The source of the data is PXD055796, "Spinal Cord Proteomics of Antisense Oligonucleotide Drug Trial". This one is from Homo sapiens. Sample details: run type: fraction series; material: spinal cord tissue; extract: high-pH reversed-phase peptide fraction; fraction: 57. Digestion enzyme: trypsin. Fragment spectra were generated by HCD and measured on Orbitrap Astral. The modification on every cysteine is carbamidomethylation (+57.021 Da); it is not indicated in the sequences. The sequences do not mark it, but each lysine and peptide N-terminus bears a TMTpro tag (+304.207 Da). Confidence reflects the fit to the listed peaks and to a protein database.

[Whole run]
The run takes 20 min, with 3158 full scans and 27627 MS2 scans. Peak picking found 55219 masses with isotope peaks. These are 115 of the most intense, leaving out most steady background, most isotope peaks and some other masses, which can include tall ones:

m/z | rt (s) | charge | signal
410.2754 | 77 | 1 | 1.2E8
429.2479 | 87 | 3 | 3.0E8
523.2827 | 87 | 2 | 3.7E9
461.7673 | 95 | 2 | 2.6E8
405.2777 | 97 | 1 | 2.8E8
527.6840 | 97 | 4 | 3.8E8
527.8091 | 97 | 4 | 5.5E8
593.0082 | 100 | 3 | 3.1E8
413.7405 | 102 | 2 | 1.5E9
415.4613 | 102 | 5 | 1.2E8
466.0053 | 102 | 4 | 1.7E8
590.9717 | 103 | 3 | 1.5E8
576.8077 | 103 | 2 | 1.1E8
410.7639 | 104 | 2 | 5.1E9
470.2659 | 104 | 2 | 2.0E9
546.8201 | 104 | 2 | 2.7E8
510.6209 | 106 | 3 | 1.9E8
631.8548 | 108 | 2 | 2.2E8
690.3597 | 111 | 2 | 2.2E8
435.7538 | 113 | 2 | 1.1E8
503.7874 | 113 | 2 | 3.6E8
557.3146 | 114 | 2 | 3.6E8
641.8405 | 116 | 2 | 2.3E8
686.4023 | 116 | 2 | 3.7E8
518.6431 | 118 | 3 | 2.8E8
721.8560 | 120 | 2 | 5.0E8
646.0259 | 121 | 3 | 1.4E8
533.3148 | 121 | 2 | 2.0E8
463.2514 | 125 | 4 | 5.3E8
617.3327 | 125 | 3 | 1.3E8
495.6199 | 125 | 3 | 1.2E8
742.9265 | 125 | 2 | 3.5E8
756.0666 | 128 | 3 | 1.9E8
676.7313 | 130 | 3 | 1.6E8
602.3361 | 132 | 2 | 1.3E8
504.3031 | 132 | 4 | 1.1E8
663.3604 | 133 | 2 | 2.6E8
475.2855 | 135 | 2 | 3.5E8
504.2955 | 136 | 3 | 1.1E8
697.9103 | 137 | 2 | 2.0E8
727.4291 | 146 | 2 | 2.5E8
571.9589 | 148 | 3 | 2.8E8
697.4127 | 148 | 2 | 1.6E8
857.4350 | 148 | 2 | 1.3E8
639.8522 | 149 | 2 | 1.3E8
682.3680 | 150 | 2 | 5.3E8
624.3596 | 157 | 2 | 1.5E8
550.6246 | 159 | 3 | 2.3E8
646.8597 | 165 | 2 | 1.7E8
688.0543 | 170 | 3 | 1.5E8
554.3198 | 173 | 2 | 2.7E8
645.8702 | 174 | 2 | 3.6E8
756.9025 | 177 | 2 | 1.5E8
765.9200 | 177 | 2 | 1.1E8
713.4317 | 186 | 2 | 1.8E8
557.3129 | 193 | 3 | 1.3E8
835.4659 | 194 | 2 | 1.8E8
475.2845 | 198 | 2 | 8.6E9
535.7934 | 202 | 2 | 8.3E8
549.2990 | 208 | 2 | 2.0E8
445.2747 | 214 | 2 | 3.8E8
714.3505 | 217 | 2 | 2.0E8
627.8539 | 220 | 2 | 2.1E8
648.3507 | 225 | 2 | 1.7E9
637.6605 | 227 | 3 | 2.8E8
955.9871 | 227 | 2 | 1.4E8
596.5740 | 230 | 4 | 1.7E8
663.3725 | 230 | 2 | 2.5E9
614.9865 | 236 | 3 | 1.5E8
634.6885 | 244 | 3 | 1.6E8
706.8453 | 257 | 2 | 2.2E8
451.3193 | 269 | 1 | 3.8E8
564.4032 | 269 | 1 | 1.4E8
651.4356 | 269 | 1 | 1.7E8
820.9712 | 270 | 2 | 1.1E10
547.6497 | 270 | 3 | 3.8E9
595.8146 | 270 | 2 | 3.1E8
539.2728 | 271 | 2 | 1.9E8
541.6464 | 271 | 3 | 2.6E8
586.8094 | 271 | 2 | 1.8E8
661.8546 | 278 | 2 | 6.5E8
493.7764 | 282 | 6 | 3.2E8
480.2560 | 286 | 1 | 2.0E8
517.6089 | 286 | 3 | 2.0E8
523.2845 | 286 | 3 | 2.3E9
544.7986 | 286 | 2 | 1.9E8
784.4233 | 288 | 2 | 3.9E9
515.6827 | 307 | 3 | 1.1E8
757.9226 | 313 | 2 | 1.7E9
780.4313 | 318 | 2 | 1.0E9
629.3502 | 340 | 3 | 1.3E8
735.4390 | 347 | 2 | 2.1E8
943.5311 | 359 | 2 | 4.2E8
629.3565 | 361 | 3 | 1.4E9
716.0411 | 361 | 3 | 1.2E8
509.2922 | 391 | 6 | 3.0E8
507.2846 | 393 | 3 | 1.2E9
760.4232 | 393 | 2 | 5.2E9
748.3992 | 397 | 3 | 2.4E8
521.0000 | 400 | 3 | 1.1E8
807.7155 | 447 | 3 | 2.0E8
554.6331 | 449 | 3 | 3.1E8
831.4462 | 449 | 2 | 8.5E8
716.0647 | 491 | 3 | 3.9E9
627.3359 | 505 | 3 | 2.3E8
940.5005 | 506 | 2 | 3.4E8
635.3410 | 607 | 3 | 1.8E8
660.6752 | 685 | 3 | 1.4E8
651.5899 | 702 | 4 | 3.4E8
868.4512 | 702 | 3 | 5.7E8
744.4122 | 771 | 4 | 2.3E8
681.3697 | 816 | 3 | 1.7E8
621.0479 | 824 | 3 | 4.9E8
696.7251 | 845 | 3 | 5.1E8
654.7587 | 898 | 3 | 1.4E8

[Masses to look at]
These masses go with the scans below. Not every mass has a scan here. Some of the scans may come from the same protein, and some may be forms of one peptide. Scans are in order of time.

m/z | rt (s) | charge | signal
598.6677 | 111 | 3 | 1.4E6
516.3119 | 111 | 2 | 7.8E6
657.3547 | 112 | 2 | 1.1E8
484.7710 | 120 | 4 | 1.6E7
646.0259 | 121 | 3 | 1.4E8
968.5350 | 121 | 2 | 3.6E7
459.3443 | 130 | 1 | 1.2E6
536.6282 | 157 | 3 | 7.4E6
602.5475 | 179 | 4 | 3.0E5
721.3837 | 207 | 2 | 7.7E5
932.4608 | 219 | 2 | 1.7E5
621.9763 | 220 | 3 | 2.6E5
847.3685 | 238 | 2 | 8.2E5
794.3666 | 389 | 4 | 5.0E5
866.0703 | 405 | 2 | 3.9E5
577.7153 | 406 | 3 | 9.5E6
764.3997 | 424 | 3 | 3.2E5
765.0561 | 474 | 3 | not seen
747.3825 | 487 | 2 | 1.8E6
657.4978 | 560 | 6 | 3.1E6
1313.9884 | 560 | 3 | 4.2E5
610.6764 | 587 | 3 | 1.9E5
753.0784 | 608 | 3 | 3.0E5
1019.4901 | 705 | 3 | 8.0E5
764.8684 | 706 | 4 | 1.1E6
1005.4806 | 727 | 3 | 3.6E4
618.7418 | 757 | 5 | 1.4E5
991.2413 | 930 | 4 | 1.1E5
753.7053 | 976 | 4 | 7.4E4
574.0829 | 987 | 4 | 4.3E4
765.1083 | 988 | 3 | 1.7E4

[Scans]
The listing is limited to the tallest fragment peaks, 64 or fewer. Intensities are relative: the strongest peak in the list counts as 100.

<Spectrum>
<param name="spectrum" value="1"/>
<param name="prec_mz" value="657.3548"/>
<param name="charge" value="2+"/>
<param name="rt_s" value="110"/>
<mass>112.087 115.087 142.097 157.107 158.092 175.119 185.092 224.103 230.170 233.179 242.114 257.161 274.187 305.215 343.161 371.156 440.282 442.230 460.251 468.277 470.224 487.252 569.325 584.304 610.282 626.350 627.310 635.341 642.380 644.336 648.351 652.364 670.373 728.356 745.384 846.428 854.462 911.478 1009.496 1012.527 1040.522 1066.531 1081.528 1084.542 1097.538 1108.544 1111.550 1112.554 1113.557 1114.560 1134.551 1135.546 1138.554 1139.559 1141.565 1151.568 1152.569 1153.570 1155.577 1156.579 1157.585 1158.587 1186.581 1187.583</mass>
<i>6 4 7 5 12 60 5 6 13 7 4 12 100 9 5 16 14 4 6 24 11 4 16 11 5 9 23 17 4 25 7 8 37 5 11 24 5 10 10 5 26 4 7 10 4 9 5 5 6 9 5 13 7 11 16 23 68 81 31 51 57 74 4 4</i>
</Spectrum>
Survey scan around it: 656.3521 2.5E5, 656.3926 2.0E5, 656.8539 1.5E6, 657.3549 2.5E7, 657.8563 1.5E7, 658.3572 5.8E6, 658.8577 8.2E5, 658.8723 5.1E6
Peptide call: YTTPSGEVR
Confidence: 99%
Labelled peaks:
m/z 112.087: Imm-R-NH3
m/z 157.107: y1-H2O
m/z 158.092: y1-NH3
m/z 175.119: y1
m/z 224.103: int(PSG-H2O)
m/z 242.114: int(PSG)
m/z 257.161: y2-NH3
m/z 274.187: y2
m/z 305.215: intact tag
m/z 343.161: int(TPSG)
m/z 371.156: int(PSGE)
m/z 440.282: a1
m/z 460.251: y4
m/z 468.277: b1
m/z 470.224: int(PSGEV)
m/z 569.325: b2
m/z 627.310: y6-NH3
m/z 642.380: a3
m/z 644.336: y6
m/z 648.351: prec-H2O²⁺
m/z 652.364: b3-H2O
m/z 670.373: b3
m/z 728.356: y7-NH3
m/z 745.384: y7
m/z 846.428: y8
m/z 854.462: b5
m/z 911.478: b6
m/z 1012.527: a7
m/z 1040.522: b7

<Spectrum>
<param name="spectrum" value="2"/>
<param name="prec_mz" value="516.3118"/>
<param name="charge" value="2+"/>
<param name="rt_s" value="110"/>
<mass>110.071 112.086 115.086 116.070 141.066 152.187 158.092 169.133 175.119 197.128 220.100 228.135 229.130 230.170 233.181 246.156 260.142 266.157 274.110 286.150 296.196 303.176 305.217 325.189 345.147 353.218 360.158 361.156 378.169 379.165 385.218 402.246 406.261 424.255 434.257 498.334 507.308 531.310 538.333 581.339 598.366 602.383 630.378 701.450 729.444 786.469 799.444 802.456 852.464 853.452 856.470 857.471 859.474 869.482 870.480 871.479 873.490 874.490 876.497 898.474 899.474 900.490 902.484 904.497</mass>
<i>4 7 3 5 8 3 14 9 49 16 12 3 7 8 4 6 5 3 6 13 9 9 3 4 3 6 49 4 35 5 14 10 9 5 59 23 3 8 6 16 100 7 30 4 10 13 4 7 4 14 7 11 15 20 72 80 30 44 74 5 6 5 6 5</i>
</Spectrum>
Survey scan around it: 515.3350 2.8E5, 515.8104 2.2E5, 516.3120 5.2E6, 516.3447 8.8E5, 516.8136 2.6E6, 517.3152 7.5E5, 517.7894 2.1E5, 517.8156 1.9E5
Peptide call: EPVVGAR
Confidence: 99%
Labelled peaks:
m/z 112.086: Imm-R-NH3
m/z 158.092: y1-NH3
m/z 175.119: y1
m/z 228.135: int(VGA)
m/z 229.130: y2-NH3
m/z 246.156: y2
m/z 286.150: y3-NH3
m/z 296.196: int(PVV)
m/z 303.176: y3
m/z 305.217: intact tag
m/z 353.218: int(PVVG)
m/z 385.218: y4-NH3
m/z 402.246: y4
m/z 406.261: a1
m/z 424.255: int(PVVGA)
m/z 434.257: b1
m/z 507.308: prec-H2O²⁺
m/z 531.310: b2
m/z 581.339: y6-NH3
m/z 598.366: y6
m/z 602.383: a3
m/z 630.378: b3
m/z 701.450: a4
m/z 729.444: b4
m/z 786.469: b5

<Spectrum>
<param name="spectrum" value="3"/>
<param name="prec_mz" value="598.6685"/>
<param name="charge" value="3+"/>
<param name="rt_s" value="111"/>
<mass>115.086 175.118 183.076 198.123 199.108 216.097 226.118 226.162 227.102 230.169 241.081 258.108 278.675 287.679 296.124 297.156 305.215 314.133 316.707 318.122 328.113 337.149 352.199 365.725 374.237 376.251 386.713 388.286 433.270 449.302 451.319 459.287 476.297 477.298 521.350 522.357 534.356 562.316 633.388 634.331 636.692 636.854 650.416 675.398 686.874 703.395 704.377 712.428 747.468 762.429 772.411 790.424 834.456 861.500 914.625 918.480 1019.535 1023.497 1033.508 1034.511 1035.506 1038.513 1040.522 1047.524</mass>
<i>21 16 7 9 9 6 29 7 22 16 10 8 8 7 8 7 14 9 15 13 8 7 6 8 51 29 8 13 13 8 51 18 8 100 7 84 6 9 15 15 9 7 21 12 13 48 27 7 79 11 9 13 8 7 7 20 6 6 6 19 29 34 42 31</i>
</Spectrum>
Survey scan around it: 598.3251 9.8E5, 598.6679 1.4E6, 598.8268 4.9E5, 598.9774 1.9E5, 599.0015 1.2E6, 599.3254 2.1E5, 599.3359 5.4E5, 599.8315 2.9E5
Peptide call: ATPESQEPQAK
Confidence: 99%
Labelled peaks:
m/z 198.123: int(PQ-CO)
m/z 199.108: int(TP)
m/z 216.097: int(SQ)
m/z 226.118: int(PQ)
m/z 226.162: y1²⁺
m/z 227.102: int(PE)
m/z 258.108: int(QE)
m/z 296.124: int(PES-H2O)
m/z 297.156: int(PQA)
m/z 305.215: intact tag
m/z 314.133: int(PES)
m/z 365.725: y4-NH3²⁺
m/z 374.237: y4²⁺
m/z 376.251: b1
m/z 449.302: a2
m/z 451.319: y1
m/z 459.287: b2-H2O
m/z 477.298: b2
m/z 522.357: y2
m/z 633.388: y3-NH3
m/z 650.416: y3
m/z 675.398: a4
m/z 703.395: b4
m/z 747.468: y4
m/z 762.429: a5
m/z 772.411: b5-H2O
m/z 790.424: b5
m/z 918.480: b6
m/z 1019.535: a7
m/z 1047.524: b7

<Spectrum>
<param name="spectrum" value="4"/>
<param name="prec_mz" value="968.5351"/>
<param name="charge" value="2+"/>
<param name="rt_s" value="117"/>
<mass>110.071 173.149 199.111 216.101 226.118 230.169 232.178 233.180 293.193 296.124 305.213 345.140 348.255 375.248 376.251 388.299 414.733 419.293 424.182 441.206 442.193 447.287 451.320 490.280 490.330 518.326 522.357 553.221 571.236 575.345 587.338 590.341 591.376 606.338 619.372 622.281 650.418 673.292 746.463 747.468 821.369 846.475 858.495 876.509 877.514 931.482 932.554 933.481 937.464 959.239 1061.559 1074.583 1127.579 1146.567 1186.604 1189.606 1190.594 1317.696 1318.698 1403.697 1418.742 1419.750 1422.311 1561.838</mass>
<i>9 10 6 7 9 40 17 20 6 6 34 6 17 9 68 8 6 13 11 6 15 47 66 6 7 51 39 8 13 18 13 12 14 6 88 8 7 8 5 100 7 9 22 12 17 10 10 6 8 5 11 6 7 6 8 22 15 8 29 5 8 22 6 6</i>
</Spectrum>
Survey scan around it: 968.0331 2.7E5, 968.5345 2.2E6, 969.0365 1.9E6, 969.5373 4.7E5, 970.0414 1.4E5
Relative to scan 3, the neutral mass is about 142.07 Da heavier. Recurring here: scan 3's b1, y1, y2, y3 and y4. Shifted by that mass: that scan's b2 to 619.372 (b4 here), b7 to 1189.606 (b9 here).
Peptide call: AAATPESQEPQAK
Confidence: 99%
Labelled peaks:
m/z 226.118: int(PQ)
m/z 305.213: intact tag
m/z 345.140: int(ESQ)
m/z 348.255: a1
m/z 376.251: b1
m/z 419.293: a2
m/z 442.193: int(PESQ)
m/z 447.287: b2
m/z 451.320: y1
m/z 490.330: a3
m/z 518.326: b3
m/z 522.357: y2
m/z 571.236: int(PESQE)
m/z 591.376: a4
m/z 619.372: b4
m/z 650.418: y3
m/z 747.468: y4
m/z 858.495: y5-H2O
m/z 876.509: y5
m/z 1074.583: y7-NH3
m/z 1189.606: b9
m/z 1317.696: y9
m/z 1418.742: y10

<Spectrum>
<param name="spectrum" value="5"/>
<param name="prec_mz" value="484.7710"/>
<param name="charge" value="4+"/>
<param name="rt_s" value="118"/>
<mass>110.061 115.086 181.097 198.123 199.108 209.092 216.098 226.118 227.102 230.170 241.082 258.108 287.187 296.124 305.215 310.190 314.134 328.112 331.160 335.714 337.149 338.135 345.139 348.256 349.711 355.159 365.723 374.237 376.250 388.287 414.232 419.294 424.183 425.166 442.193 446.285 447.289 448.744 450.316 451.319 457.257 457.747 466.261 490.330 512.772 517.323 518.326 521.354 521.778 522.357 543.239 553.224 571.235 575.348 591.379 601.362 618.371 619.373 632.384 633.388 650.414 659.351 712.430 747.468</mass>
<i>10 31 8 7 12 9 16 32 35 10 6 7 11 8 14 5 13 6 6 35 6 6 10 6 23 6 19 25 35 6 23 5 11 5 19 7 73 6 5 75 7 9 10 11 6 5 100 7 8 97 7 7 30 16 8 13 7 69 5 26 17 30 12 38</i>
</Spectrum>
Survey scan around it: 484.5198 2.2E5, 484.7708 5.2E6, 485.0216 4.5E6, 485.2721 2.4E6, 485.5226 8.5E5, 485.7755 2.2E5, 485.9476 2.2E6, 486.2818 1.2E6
The same neutral mass as scan 4, in a different charge state and at about the same time. Shared peaks include that scan's b1, b2, b3, b4, y1, y2, y3 and y4.
Peptide call: AAATPESQEPQAK
Confidence: 99%
Labelled peaks:
m/z 181.097: int(TP-H2O)
m/z 198.123: int(PQ-CO)
m/z 199.108: int(TP)
m/z 209.092: int(PE-H2O)
m/z 216.098: int(SQ)
m/z 226.118: int(PQ)
m/z 227.102: int(PE)
m/z 258.108: int(QE)
m/z 296.124: int(PES-H2O)
m/z 305.215: intact tag
m/z 314.134: int(PES)
m/z 337.149: int(QEP-H2O)
m/z 345.139: int(ESQ)
m/z 348.256: a1
m/z 355.159: int(QEP)
m/z 365.723: y4-NH3²⁺
m/z 374.237: y4²⁺
m/z 376.250: b1
m/z 419.294: a2
m/z 442.193: int(PESQ)
m/z 447.289: b2
m/z 451.319: y1
m/z 490.330: a3
m/z 518.326: b3
m/z 522.357: y2
m/z 571.235: int(PESQE)
m/z 591.379: a4
m/z 601.362: b4-H2O
m/z 619.373: b4
m/z 633.388: y3-NH3
m/z 650.414: y3
m/z 659.351: y9²⁺
m/z 747.468: y4

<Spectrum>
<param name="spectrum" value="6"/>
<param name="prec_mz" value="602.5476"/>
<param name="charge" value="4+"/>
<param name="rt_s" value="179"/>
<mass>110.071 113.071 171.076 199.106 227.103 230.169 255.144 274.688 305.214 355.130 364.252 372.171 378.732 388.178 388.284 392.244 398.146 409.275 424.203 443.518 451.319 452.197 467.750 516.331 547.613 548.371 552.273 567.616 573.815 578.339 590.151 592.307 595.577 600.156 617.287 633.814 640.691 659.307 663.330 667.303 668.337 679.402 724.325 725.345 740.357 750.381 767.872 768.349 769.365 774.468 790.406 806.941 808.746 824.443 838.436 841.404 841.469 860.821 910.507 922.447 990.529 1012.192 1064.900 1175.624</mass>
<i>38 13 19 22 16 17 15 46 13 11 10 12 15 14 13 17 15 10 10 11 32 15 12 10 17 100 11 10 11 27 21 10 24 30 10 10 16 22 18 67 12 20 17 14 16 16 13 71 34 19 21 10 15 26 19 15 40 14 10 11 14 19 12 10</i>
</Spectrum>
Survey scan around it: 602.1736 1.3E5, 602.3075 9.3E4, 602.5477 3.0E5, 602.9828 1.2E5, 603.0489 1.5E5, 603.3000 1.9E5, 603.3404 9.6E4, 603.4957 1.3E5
Peptide call: SCDTPPPCPRCPEPK selected as M+1
Confidence: 90%
Labelled peaks:
m/z 274.688: y2²⁺
m/z 305.214: intact tag
m/z 364.252: a1
m/z 378.732: y4-H2O²⁺
m/z 392.244: b1
m/z 451.319: y1
m/z 452.197: int(PPPC)
m/z 467.750: y5²⁺
m/z 548.371: y2
m/z 552.273: b2
m/z 667.303: b3
m/z 740.357: a4
m/z 768.349: b4
m/z 774.468: y4

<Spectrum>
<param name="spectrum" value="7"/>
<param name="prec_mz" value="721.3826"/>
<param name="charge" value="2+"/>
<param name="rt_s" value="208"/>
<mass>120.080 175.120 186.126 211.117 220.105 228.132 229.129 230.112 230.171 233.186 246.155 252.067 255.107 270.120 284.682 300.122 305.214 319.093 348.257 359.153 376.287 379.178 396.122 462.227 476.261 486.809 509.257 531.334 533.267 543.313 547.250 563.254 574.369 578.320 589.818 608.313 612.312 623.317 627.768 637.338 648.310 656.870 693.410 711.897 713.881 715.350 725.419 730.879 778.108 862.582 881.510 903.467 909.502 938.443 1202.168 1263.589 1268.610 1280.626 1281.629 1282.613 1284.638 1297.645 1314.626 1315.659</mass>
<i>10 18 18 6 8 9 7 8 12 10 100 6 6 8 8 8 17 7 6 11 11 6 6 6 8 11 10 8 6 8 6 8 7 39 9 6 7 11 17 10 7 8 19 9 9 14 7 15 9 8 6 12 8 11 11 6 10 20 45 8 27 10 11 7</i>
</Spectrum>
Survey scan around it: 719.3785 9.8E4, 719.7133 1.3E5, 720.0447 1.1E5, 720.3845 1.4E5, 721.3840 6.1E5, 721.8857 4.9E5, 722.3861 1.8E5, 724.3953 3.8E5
Peptide call: VTQFEATDAR
Confidence: 60%
Labelled peaks:
m/z 120.080: Imm-F
m/z 175.120: y1
m/z 229.129: y2-NH3
m/z 246.155: y2
m/z 305.214: intact tag
m/z 359.153: int(ATDA)
m/z 376.287: a1
m/z 462.227: y4
m/z 533.267: y5
m/z 881.510: a5
m/z 909.502: b5

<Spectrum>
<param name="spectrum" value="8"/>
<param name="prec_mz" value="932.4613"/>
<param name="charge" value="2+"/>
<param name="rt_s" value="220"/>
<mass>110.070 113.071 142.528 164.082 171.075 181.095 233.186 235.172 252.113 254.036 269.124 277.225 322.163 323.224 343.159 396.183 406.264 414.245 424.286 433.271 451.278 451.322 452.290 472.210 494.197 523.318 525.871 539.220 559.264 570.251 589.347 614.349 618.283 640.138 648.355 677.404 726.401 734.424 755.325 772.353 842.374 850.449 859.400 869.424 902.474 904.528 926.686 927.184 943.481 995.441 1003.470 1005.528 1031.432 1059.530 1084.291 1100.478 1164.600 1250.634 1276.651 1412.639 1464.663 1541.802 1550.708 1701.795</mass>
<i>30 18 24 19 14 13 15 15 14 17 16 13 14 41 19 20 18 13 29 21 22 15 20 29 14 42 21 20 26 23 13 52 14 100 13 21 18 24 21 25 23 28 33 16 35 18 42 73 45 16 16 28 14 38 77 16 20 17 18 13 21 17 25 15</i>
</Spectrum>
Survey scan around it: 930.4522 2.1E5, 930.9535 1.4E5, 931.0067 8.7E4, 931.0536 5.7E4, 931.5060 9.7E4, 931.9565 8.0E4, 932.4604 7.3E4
Peptide call: FAPGGVGDSGPGEEQR
Confidence: 99%
Labelled peaks:
m/z 424.286: a1
m/z 452.290: b1
m/z 523.318: b2
m/z 618.283: y5
m/z 677.404: b4
m/z 734.424: b5
m/z 755.325: y7-NH3
m/z 772.353: y7
m/z 842.374: y8-NH3
m/z 859.400: y8
m/z 1005.528: b8
m/z 1031.432: y10
m/z 1412.639: y15

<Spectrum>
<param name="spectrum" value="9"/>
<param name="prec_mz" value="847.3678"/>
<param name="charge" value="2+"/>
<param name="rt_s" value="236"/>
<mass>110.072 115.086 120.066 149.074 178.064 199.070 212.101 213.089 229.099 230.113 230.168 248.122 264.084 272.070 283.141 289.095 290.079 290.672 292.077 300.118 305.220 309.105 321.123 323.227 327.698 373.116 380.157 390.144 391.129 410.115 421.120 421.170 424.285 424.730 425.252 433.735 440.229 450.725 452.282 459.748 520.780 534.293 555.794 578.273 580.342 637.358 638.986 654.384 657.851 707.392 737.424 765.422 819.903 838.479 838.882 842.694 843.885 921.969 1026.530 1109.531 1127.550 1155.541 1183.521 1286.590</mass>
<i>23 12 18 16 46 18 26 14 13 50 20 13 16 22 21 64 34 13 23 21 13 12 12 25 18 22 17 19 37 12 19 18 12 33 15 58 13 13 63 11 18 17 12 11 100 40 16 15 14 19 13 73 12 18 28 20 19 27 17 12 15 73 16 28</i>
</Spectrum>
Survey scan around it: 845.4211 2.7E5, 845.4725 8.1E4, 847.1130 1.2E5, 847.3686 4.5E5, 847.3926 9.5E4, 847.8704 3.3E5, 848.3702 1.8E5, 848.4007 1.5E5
Peptide call: FQGQTCEMCQT
Confidence: 99%
Labelled peaks:
m/z 120.066: y1
m/z 230.113: y2-H2O
m/z 248.122: y2
m/z 390.144: y3-H2O
m/z 391.129: y3-NH3
m/z 421.120: int(CEM)
m/z 424.285: a1
m/z 452.282: b1
m/z 580.342: b2
m/z 637.358: b3
m/z 737.424: a4
m/z 765.422: b4
m/z 1127.550: a7
m/z 1155.541: b7
m/z 1286.590: b8

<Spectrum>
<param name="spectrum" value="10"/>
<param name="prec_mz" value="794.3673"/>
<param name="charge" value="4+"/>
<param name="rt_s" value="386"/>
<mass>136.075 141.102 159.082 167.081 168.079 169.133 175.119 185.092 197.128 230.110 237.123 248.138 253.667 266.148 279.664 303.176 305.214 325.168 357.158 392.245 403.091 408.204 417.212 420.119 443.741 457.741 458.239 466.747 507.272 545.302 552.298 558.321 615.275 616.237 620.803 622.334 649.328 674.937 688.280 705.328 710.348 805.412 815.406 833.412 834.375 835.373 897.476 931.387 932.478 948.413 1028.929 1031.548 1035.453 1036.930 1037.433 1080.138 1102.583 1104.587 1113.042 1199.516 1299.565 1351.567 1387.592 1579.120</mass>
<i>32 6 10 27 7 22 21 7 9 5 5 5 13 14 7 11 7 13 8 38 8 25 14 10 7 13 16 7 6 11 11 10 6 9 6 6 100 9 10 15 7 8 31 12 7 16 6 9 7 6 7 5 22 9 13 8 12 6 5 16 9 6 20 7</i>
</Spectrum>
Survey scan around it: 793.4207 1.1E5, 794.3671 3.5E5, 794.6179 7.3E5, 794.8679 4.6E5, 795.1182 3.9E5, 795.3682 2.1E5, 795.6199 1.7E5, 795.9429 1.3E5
Peptide call: SPCPSVVAPVCGSDASTYSNECELQR
Confidence: 99%
Labelled peaks:
m/z 136.075: Imm-Y
m/z 167.081: int(PS-H2O)
m/z 169.133: int(PV-CO)
m/z 175.119: y1
m/z 185.092: int(PS)
m/z 197.128: int(PV)
m/z 303.176: y2
m/z 305.214: intact tag
m/z 357.158: int(PVC)
m/z 392.245: b1
m/z 420.119: int(CGSD)
m/z 545.302: y4
m/z 616.237: int(PVCGSD)
m/z 649.328: b3
m/z 705.328: y5
m/z 805.412: a5
m/z 815.406: b5-H2O
m/z 833.412: b5
m/z 834.375: y6
m/z 931.387: y7-NH3
m/z 932.478: b6
m/z 948.413: y7
m/z 1031.548: b7
m/z 1035.453: y8
m/z 1036.930: y18²⁺
m/z 1037.433: y18²⁺ iso1
m/z 1102.583: b8
m/z 1299.565: y10

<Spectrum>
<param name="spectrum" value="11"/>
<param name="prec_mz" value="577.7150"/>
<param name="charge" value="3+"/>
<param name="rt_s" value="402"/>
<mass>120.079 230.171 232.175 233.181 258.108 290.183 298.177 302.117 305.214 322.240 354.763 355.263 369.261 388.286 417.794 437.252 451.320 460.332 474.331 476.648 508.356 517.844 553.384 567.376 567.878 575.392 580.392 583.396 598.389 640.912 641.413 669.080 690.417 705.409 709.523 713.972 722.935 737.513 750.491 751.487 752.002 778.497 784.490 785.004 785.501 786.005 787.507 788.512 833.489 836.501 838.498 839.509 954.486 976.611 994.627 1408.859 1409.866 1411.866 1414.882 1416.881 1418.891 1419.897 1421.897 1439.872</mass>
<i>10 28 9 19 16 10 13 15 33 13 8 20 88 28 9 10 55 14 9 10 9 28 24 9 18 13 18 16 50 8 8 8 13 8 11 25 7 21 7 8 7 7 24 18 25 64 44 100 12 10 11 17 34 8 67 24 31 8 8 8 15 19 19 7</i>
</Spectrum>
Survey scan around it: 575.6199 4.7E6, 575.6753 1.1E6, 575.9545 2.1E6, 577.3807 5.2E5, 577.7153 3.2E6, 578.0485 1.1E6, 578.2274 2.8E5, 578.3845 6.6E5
Peptide call: KPLSVFK
Confidence: 99%
Labelled peaks:
m/z 120.079: Imm-F
m/z 298.177: int(PLS)
m/z 305.214: intact tag
m/z 369.261: b1²⁺
m/z 417.794: b2²⁺
m/z 451.320: y1
m/z 474.331: b3²⁺
m/z 517.844: b4²⁺
m/z 567.376: b5²⁺
m/z 598.389: y2
m/z 640.912: b6²⁺
m/z 641.413: b6²⁺ iso1
m/z 709.523: a1
m/z 737.513: b1
m/z 784.490: y4
m/z 976.611: y6-H2O
m/z 994.627: y6

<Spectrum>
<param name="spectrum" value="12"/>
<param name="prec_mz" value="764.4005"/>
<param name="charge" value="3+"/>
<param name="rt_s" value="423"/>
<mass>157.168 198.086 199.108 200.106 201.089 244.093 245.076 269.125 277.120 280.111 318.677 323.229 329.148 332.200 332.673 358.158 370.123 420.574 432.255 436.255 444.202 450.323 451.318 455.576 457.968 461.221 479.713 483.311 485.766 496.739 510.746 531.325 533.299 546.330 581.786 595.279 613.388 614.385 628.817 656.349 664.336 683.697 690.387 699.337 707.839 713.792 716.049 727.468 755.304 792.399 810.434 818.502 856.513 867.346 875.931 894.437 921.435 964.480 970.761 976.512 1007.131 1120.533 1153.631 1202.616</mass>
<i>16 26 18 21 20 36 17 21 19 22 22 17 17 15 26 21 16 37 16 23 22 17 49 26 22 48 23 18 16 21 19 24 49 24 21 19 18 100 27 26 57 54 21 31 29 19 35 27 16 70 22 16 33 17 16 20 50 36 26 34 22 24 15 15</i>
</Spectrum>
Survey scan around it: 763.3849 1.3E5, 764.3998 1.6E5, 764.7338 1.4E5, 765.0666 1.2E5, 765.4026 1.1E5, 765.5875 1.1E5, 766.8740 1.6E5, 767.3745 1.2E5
Peptide call: NNMQEAQSIDEIYK
Confidence: 99%
Labelled peaks:
m/z 358.158: int(IDE)
m/z 451.318: y1
m/z 533.299: b2
m/z 614.385: y2
m/z 664.336: b3
m/z 727.468: y3
m/z 792.399: b4
m/z 856.513: y4
m/z 921.435: b5
m/z 1120.533: b7
m/z 1153.631: y7-H2O

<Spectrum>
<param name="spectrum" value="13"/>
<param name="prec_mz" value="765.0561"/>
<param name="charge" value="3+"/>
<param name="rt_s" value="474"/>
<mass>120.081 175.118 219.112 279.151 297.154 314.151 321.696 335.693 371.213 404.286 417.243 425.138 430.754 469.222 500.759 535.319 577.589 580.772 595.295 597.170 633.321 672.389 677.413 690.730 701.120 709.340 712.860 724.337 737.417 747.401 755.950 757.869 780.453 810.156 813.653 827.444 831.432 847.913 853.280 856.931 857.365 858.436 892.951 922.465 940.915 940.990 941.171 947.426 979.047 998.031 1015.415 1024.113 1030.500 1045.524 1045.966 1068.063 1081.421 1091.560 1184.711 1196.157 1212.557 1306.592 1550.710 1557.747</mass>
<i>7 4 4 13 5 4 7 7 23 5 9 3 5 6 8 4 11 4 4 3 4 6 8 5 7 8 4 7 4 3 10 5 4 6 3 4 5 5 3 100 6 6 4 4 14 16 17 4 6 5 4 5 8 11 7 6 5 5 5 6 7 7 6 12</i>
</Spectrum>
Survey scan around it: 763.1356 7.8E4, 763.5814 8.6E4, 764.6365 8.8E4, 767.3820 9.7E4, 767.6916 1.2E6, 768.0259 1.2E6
Peptide call: HDIAFVEFDNEVQAGAAR
Confidence: 90%
Labelled peaks:
m/z 120.081: Imm-F
m/z 175.118: y1
m/z 279.151: b2²⁺
m/z 335.693: b3²⁺
m/z 371.213: b4²⁺
m/z 580.772: y11-NH3²⁺
m/z 672.389: y7
m/z 1030.500: y10
m/z 1306.592: y12

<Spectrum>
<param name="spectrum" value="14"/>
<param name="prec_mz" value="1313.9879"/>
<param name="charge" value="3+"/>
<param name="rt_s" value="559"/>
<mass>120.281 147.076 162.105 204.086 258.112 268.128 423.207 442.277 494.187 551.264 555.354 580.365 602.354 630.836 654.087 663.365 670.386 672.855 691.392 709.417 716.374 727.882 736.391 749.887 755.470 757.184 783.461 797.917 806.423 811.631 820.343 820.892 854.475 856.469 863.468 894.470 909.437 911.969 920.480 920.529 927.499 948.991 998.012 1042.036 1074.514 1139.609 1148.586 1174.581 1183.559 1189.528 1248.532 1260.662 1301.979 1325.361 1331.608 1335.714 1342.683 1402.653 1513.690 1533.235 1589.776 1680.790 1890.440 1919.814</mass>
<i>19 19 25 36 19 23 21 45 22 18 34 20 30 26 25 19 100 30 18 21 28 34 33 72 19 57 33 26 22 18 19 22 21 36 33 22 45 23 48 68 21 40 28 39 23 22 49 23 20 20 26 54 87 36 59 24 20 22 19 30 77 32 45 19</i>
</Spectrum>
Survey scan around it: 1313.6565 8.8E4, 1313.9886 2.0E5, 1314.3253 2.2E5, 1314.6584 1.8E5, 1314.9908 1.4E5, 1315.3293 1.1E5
Peptide call: HIDIHPENTHILDGNAVDLQAECDAFEEK selected as M+1
Confidence: 98%
Labelled peaks:
m/z 442.277: b1
m/z 555.354: b2
m/z 580.365: y2
m/z 630.836: b8²⁺
m/z 670.386: b3
m/z 672.855: b9-NH3²⁺
m/z 691.392: y3-H2O
m/z 709.417: y3
m/z 749.887: b10²⁺
m/z 755.470: a4
m/z 783.461: b4
m/z 797.917: b11-NH3²⁺
m/z 806.423: b11²⁺
m/z 854.475: b12-NH3²⁺
m/z 856.469: y4
m/z 911.969: b13-NH3²⁺
m/z 920.480: b13²⁺
m/z 920.529: b5
m/z 927.499: y5
m/z 948.991: b14²⁺
m/z 1148.586: b18²⁺
m/z 1260.662: b8
m/z 1331.608: y8
m/z 1402.653: y9
m/z 1513.690: y10-NH3
m/z 1533.235: b25-H2O²⁺

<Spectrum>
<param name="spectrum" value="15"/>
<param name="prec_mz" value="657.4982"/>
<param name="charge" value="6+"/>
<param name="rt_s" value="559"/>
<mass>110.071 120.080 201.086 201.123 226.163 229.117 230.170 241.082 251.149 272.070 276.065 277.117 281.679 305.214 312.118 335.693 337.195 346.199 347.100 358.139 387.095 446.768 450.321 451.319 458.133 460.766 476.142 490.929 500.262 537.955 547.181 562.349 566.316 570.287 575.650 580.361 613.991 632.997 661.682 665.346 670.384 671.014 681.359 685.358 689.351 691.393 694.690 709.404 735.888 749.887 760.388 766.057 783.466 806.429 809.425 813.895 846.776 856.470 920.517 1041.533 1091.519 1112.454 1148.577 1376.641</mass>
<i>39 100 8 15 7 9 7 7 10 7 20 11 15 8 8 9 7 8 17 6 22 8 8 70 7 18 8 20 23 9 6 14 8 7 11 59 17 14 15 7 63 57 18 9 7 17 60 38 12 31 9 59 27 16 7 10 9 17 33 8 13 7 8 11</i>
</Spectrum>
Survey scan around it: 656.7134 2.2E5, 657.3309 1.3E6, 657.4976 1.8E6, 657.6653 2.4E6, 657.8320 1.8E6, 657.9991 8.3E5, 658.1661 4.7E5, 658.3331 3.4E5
Peptide call: HIDIHPENTHILDGNAVDLQAECDAFEEK selected as M+1
Confidence: 99%
Labelled peaks:
m/z 110.071: Imm-H
m/z 120.080: Imm-F
m/z 201.086: int(AE)
m/z 201.123: int(ID-CO)
m/z 226.163: y1²⁺
m/z 229.117: int(ID)
m/z 251.149: int(IH)
m/z 276.065: int(CD)
m/z 277.117: int(FE)
m/z 281.679: y2-H2O²⁺
m/z 305.214: intact tag
m/z 335.693: b3²⁺
m/z 346.199: y3-H2O²⁺
m/z 347.100: int(CDA)
m/z 451.319: y1
m/z 460.766: b5²⁺
m/z 476.142: int(AECD)
m/z 500.262: b10³⁺
m/z 537.955: b11³⁺
m/z 562.349: y2-H2O
m/z 575.650: b12³⁺
m/z 580.361: y2
m/z 613.991: b13³⁺
m/z 632.997: b14³⁺
m/z 670.384: b3
m/z 671.014: b15³⁺
m/z 681.359: b9²⁺
m/z 691.393: y3-H2O
m/z 694.690: b16³⁺
m/z 709.404: y3
m/z 749.887: b10²⁺
m/z 766.057: b18³⁺
m/z 783.466: b4
m/z 806.429: b11²⁺
m/z 856.470: y4
m/z 920.517: b5
m/z 1041.533: b16²⁺
m/z 1148.577: b18²⁺

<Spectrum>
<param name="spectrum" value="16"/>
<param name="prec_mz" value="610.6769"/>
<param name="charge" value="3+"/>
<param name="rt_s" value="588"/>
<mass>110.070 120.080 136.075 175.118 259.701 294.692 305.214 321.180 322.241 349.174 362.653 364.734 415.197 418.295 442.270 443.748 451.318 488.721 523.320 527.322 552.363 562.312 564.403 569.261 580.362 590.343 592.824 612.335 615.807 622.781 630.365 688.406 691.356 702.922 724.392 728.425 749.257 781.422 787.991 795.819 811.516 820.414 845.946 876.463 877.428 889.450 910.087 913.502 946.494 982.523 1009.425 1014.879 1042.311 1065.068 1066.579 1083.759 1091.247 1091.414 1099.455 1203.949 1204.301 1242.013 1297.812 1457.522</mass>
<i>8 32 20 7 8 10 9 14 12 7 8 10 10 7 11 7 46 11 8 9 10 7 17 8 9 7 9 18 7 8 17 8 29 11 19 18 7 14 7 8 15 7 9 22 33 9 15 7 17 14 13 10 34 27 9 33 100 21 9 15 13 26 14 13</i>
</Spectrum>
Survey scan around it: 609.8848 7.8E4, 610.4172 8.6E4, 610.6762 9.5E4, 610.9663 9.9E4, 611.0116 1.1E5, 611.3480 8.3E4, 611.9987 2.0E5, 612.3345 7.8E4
Peptide call: ADAEEGIFEIK
Confidence: 98%
Labelled peaks:
m/z 120.080: Imm-F
m/z 305.214: intact tag
m/z 451.318: y1
m/z 562.312: b3
m/z 564.403: y2
m/z 691.356: b4
m/z 820.414: b5
m/z 877.428: b6

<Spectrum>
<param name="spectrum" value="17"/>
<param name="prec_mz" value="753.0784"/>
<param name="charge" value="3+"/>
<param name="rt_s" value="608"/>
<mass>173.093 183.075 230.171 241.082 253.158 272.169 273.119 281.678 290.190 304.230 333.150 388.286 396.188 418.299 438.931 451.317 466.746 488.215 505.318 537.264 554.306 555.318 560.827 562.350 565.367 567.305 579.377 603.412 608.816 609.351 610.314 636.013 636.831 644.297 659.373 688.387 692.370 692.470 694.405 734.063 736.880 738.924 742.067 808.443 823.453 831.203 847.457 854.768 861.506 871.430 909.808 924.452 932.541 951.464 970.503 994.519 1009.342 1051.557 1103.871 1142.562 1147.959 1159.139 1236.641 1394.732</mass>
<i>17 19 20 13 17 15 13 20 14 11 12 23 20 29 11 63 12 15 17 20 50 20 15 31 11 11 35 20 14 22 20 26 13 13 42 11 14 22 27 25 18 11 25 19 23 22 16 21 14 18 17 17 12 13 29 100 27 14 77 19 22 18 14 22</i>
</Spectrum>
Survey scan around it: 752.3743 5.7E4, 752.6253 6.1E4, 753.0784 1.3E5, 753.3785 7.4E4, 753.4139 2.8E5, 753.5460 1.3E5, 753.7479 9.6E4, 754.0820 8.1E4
Peptide call: FLEEGNLEEAEIQK
Confidence: 98%
Labelled peaks:
m/z 281.678: y2-NH3²⁺
m/z 290.190: y2²⁺
m/z 451.317: y1
m/z 562.350: y2-NH3
m/z 565.367: b2
m/z 567.305: y7-NH3²⁺
m/z 579.377: y2
m/z 692.470: y3
m/z 694.405: b3
m/z 823.453: b4
m/z 994.519: b6
m/z 1236.641: b8

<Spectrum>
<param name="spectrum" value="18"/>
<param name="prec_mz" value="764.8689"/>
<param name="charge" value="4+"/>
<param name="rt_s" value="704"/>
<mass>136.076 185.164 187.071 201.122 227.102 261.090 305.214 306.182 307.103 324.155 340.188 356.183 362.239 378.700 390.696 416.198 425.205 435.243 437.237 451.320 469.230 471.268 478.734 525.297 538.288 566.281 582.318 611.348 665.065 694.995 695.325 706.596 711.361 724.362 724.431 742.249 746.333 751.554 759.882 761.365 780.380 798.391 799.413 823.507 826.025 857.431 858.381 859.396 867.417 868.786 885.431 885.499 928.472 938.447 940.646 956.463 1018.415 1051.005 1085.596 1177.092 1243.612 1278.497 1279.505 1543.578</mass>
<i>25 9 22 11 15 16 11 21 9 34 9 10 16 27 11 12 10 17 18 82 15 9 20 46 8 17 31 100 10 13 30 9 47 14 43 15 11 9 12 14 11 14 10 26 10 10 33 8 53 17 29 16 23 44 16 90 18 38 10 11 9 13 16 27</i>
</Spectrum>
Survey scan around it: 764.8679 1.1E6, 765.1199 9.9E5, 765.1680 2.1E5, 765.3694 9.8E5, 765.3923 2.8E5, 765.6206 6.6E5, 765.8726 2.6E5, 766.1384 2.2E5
Peptide call: GYGESSAPPEIEEYCMEVLCK
Confidence: 99%
Labelled peaks:
m/z 136.076: Imm-Y
m/z 187.071: int(GE)
m/z 227.102: int(PE)
m/z 261.090: int(ME)
m/z 305.214: intact tag
m/z 306.182: y2²⁺
m/z 324.155: int(PPE)
m/z 340.188: int(PEI)
m/z 362.239: b1
m/z 437.237: int(PPEI)
m/z 451.320: y1
m/z 469.230: int(PEIE)
m/z 525.297: b2
m/z 566.281: int(PPEIE)
m/z 582.318: b3
m/z 611.348: y2
m/z 695.325: y8-NH3²⁺
m/z 711.361: b4
m/z 724.431: y3
m/z 780.380: b5-H2O
m/z 798.391: b5
m/z 823.507: y4
m/z 857.431: a6
m/z 867.417: b6-H2O
m/z 885.431: b6
m/z 928.472: a7
m/z 938.447: b7-H2O
m/z 956.463: b7
m/z 1051.005: y14²⁺
m/z 1243.612: y7

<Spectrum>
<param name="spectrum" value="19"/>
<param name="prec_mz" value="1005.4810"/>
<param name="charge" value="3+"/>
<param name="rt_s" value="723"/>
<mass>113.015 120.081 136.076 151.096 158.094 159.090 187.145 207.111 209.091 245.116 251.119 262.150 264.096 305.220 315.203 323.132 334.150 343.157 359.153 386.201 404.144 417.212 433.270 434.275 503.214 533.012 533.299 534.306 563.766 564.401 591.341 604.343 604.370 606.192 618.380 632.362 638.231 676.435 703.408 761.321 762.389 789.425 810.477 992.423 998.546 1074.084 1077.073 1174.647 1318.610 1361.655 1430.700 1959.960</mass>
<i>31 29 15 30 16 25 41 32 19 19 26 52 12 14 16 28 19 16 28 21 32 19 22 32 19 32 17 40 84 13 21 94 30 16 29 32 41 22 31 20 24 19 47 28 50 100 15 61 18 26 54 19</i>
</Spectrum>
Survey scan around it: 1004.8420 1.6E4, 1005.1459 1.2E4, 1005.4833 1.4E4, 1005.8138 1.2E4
Peptide call: unassigned

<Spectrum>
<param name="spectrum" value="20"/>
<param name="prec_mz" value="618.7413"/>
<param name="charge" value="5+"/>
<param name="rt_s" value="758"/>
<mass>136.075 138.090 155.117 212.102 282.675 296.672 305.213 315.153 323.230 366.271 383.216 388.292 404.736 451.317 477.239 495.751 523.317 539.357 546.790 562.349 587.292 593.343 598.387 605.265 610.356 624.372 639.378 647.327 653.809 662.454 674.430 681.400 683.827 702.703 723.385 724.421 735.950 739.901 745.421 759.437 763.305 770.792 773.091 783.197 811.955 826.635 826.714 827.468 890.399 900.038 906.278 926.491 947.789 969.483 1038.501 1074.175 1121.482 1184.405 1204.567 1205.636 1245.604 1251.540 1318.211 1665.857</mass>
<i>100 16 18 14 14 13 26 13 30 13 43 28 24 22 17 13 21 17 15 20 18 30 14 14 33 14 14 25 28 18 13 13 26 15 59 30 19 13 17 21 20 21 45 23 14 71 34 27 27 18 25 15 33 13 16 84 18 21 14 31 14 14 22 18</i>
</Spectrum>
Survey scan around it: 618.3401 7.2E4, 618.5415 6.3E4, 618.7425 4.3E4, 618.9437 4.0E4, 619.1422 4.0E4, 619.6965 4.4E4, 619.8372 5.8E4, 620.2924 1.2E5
Peptide call: unidentified

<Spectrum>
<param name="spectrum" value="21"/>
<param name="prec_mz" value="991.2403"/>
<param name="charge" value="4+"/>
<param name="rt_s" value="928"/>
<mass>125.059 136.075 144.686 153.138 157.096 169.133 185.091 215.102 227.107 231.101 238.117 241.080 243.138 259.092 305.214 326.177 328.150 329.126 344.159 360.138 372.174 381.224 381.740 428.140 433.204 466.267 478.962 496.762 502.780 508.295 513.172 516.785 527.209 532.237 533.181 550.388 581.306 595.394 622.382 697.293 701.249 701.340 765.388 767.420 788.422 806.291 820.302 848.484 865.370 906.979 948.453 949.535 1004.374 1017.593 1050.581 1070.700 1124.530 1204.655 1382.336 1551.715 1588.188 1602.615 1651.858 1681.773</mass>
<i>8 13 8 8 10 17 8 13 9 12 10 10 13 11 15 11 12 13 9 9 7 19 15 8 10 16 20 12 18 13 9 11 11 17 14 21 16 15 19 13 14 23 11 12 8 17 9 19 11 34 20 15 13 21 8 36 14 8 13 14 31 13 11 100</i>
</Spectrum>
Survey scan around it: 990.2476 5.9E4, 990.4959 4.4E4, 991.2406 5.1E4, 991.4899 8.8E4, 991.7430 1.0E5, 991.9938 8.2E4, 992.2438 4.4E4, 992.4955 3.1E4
Peptide call: IGFPETTEEELEEIASENSDCIFPSAPDVK
Confidence: 60%
Labelled peaks:
m/z 305.214: intact tag
m/z 381.740: y4²⁺
m/z 550.388: y2
m/z 622.382: b3
m/z 848.484: b5
m/z 949.535: b6
m/z 1017.593: y7
m/z 1050.581: b7

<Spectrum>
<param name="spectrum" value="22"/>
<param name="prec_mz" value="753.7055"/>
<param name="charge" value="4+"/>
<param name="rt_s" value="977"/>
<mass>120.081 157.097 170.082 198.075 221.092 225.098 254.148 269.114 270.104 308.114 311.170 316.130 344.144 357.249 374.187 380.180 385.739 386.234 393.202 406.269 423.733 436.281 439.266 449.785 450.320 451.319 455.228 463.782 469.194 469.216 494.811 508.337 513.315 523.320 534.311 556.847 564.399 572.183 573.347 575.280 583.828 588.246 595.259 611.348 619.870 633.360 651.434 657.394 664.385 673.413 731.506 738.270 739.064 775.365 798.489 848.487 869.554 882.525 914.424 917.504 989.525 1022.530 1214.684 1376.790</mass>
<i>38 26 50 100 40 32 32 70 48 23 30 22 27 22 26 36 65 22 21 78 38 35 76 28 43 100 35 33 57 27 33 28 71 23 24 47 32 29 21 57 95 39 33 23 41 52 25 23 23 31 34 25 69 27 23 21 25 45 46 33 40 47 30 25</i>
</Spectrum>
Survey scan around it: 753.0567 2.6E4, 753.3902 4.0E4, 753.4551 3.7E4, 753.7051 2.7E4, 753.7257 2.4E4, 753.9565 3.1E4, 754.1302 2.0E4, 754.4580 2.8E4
Peptide call: TPPGLVGVAAALQPFPALQNISLK selected as M+1
Confidence: 85%
Labelled peaks:
m/z 120.081: Imm-F
m/z 406.269: b1
m/z 451.319: y1
m/z 494.811: y6-H2O²⁺
m/z 564.399: y2
m/z 651.434: y3
m/z 657.394: b4
m/z 869.554: b6

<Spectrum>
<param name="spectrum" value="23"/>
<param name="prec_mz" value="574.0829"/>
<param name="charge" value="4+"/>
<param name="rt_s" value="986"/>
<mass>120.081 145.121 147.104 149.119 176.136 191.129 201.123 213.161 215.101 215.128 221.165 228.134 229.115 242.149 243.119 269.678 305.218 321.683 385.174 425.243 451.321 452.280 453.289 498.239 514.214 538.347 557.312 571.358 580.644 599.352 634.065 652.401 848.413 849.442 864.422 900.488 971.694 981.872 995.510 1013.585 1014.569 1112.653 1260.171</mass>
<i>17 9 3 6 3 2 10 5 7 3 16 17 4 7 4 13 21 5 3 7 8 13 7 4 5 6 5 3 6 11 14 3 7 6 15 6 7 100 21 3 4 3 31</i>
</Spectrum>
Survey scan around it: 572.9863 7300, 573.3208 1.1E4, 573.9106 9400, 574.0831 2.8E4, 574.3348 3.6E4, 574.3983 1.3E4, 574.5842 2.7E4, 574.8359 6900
Peptide call: FFPFGLVQLSSDLSK
Confidence: 99%
Labelled peaks:
m/z 120.081: Imm-F
m/z 269.678: y2²⁺
m/z 451.321: y1
m/z 452.280: b1
m/z 538.347: y2
m/z 571.358: a2
m/z 599.352: b2
m/z 900.488: b5
m/z 1013.585: b6
m/z 1112.653: b7

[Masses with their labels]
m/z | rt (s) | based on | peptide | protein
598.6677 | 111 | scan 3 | ATPESQEPQAK | MARCKSL1
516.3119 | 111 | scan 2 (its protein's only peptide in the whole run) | EPVVGAR | CHID1 (rests on one peptide)
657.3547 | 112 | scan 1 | YTTPSGEVR | NPEPPS (or a close relative)
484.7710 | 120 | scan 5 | AAATPESQEPQAK | MARCKSL1
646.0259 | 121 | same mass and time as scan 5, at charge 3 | AAATPESQEPQAK | MARCKSL1
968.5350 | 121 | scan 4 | AAATPESQEPQAK | MARCKSL1
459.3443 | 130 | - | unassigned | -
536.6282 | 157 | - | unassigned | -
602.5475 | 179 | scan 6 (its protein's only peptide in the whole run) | SCDTPPPCPRCPEPK selected as M+1 | IGHG3 (rests on one peptide)
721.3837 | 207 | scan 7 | VTQFEATDAR (uncertain) | NPEPPS (or a close relative), if the peptide is right
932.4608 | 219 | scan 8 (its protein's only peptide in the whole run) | FAPGGVGDSGPGEEQR | SESN2 (rests on one peptide)
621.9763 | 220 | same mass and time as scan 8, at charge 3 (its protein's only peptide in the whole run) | FAPGGVGDSGPGEEQR | SESN2 (rests on one peptide)
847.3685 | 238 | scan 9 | FQGQTCEMCQT | ITGB1
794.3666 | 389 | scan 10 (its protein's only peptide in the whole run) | SPCPSVVAPVCGSDASTYSNECELQR | AGRN (rests on one peptide)
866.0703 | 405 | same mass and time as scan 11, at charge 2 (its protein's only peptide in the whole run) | KPLSVFK | MOSPD2 (rests on one peptide)
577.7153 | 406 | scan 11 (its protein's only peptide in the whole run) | KPLSVFK | MOSPD2 (rests on one peptide)
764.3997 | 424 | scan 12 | NNMQEAQSIDEIYK | COPS5
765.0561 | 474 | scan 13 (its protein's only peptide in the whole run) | HDIAFVEFDNEVQAGAAR | SNRPA (rests on one peptide)
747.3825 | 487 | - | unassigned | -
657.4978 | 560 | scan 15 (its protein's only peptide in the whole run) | HIDIHPENTHILDGNAVDLQAECDAFEEK selected as M+1 | GNPDA1 (rests on one peptide)
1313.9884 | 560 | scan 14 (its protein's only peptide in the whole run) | HIDIHPENTHILDGNAVDLQAECDAFEEK selected as M+1 | GNPDA1 (rests on one peptide)
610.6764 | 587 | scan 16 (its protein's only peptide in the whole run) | ADAEEGIFEIK | TBC1D2 (rests on one peptide)
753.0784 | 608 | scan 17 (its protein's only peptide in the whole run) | FLEEGNLEEAEIQK | OSBPL3 (rests on one peptide)
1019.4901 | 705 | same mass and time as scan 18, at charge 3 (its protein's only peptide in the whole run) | GYGESSAPPEIEEYCMEVLCK | EPHX2 (rests on one peptide)
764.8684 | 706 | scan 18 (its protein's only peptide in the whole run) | GYGESSAPPEIEEYCMEVLCK | EPHX2 (rests on one peptide)
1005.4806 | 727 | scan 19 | unassigned | -
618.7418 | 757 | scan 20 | unassigned | -
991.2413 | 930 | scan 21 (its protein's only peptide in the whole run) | IGFPETTEEELEEIASENSDCIFPSAPDVK (uncertain) | STRAP, if the peptide is right (rests on one peptide)
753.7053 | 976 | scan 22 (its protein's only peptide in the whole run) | TPPGLVGVAAALQPFPALQNISLK selected as M+1 | TBC1D2 (rests on one peptide)
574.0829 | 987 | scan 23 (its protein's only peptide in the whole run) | FFPFGLVQLSSDLSK | SIAE (rests on one peptide)
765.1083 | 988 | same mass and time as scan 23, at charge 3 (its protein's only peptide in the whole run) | FFPFGLVQLSSDLSK | SIAE (rests on one peptide)

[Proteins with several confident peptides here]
- Scans 3, 4 and 5: 2 peptides of MARCKS-related protein (MARCKSL1, P49006). These scans cover residues 145-157 of its 195 residues.
- Scans 16 and 22: 2 peptides of TBC1 domain family member 2A (TBC1D2, Q9BYX2). These scans cover residues 104-114 and 186-209 of its 928 residues.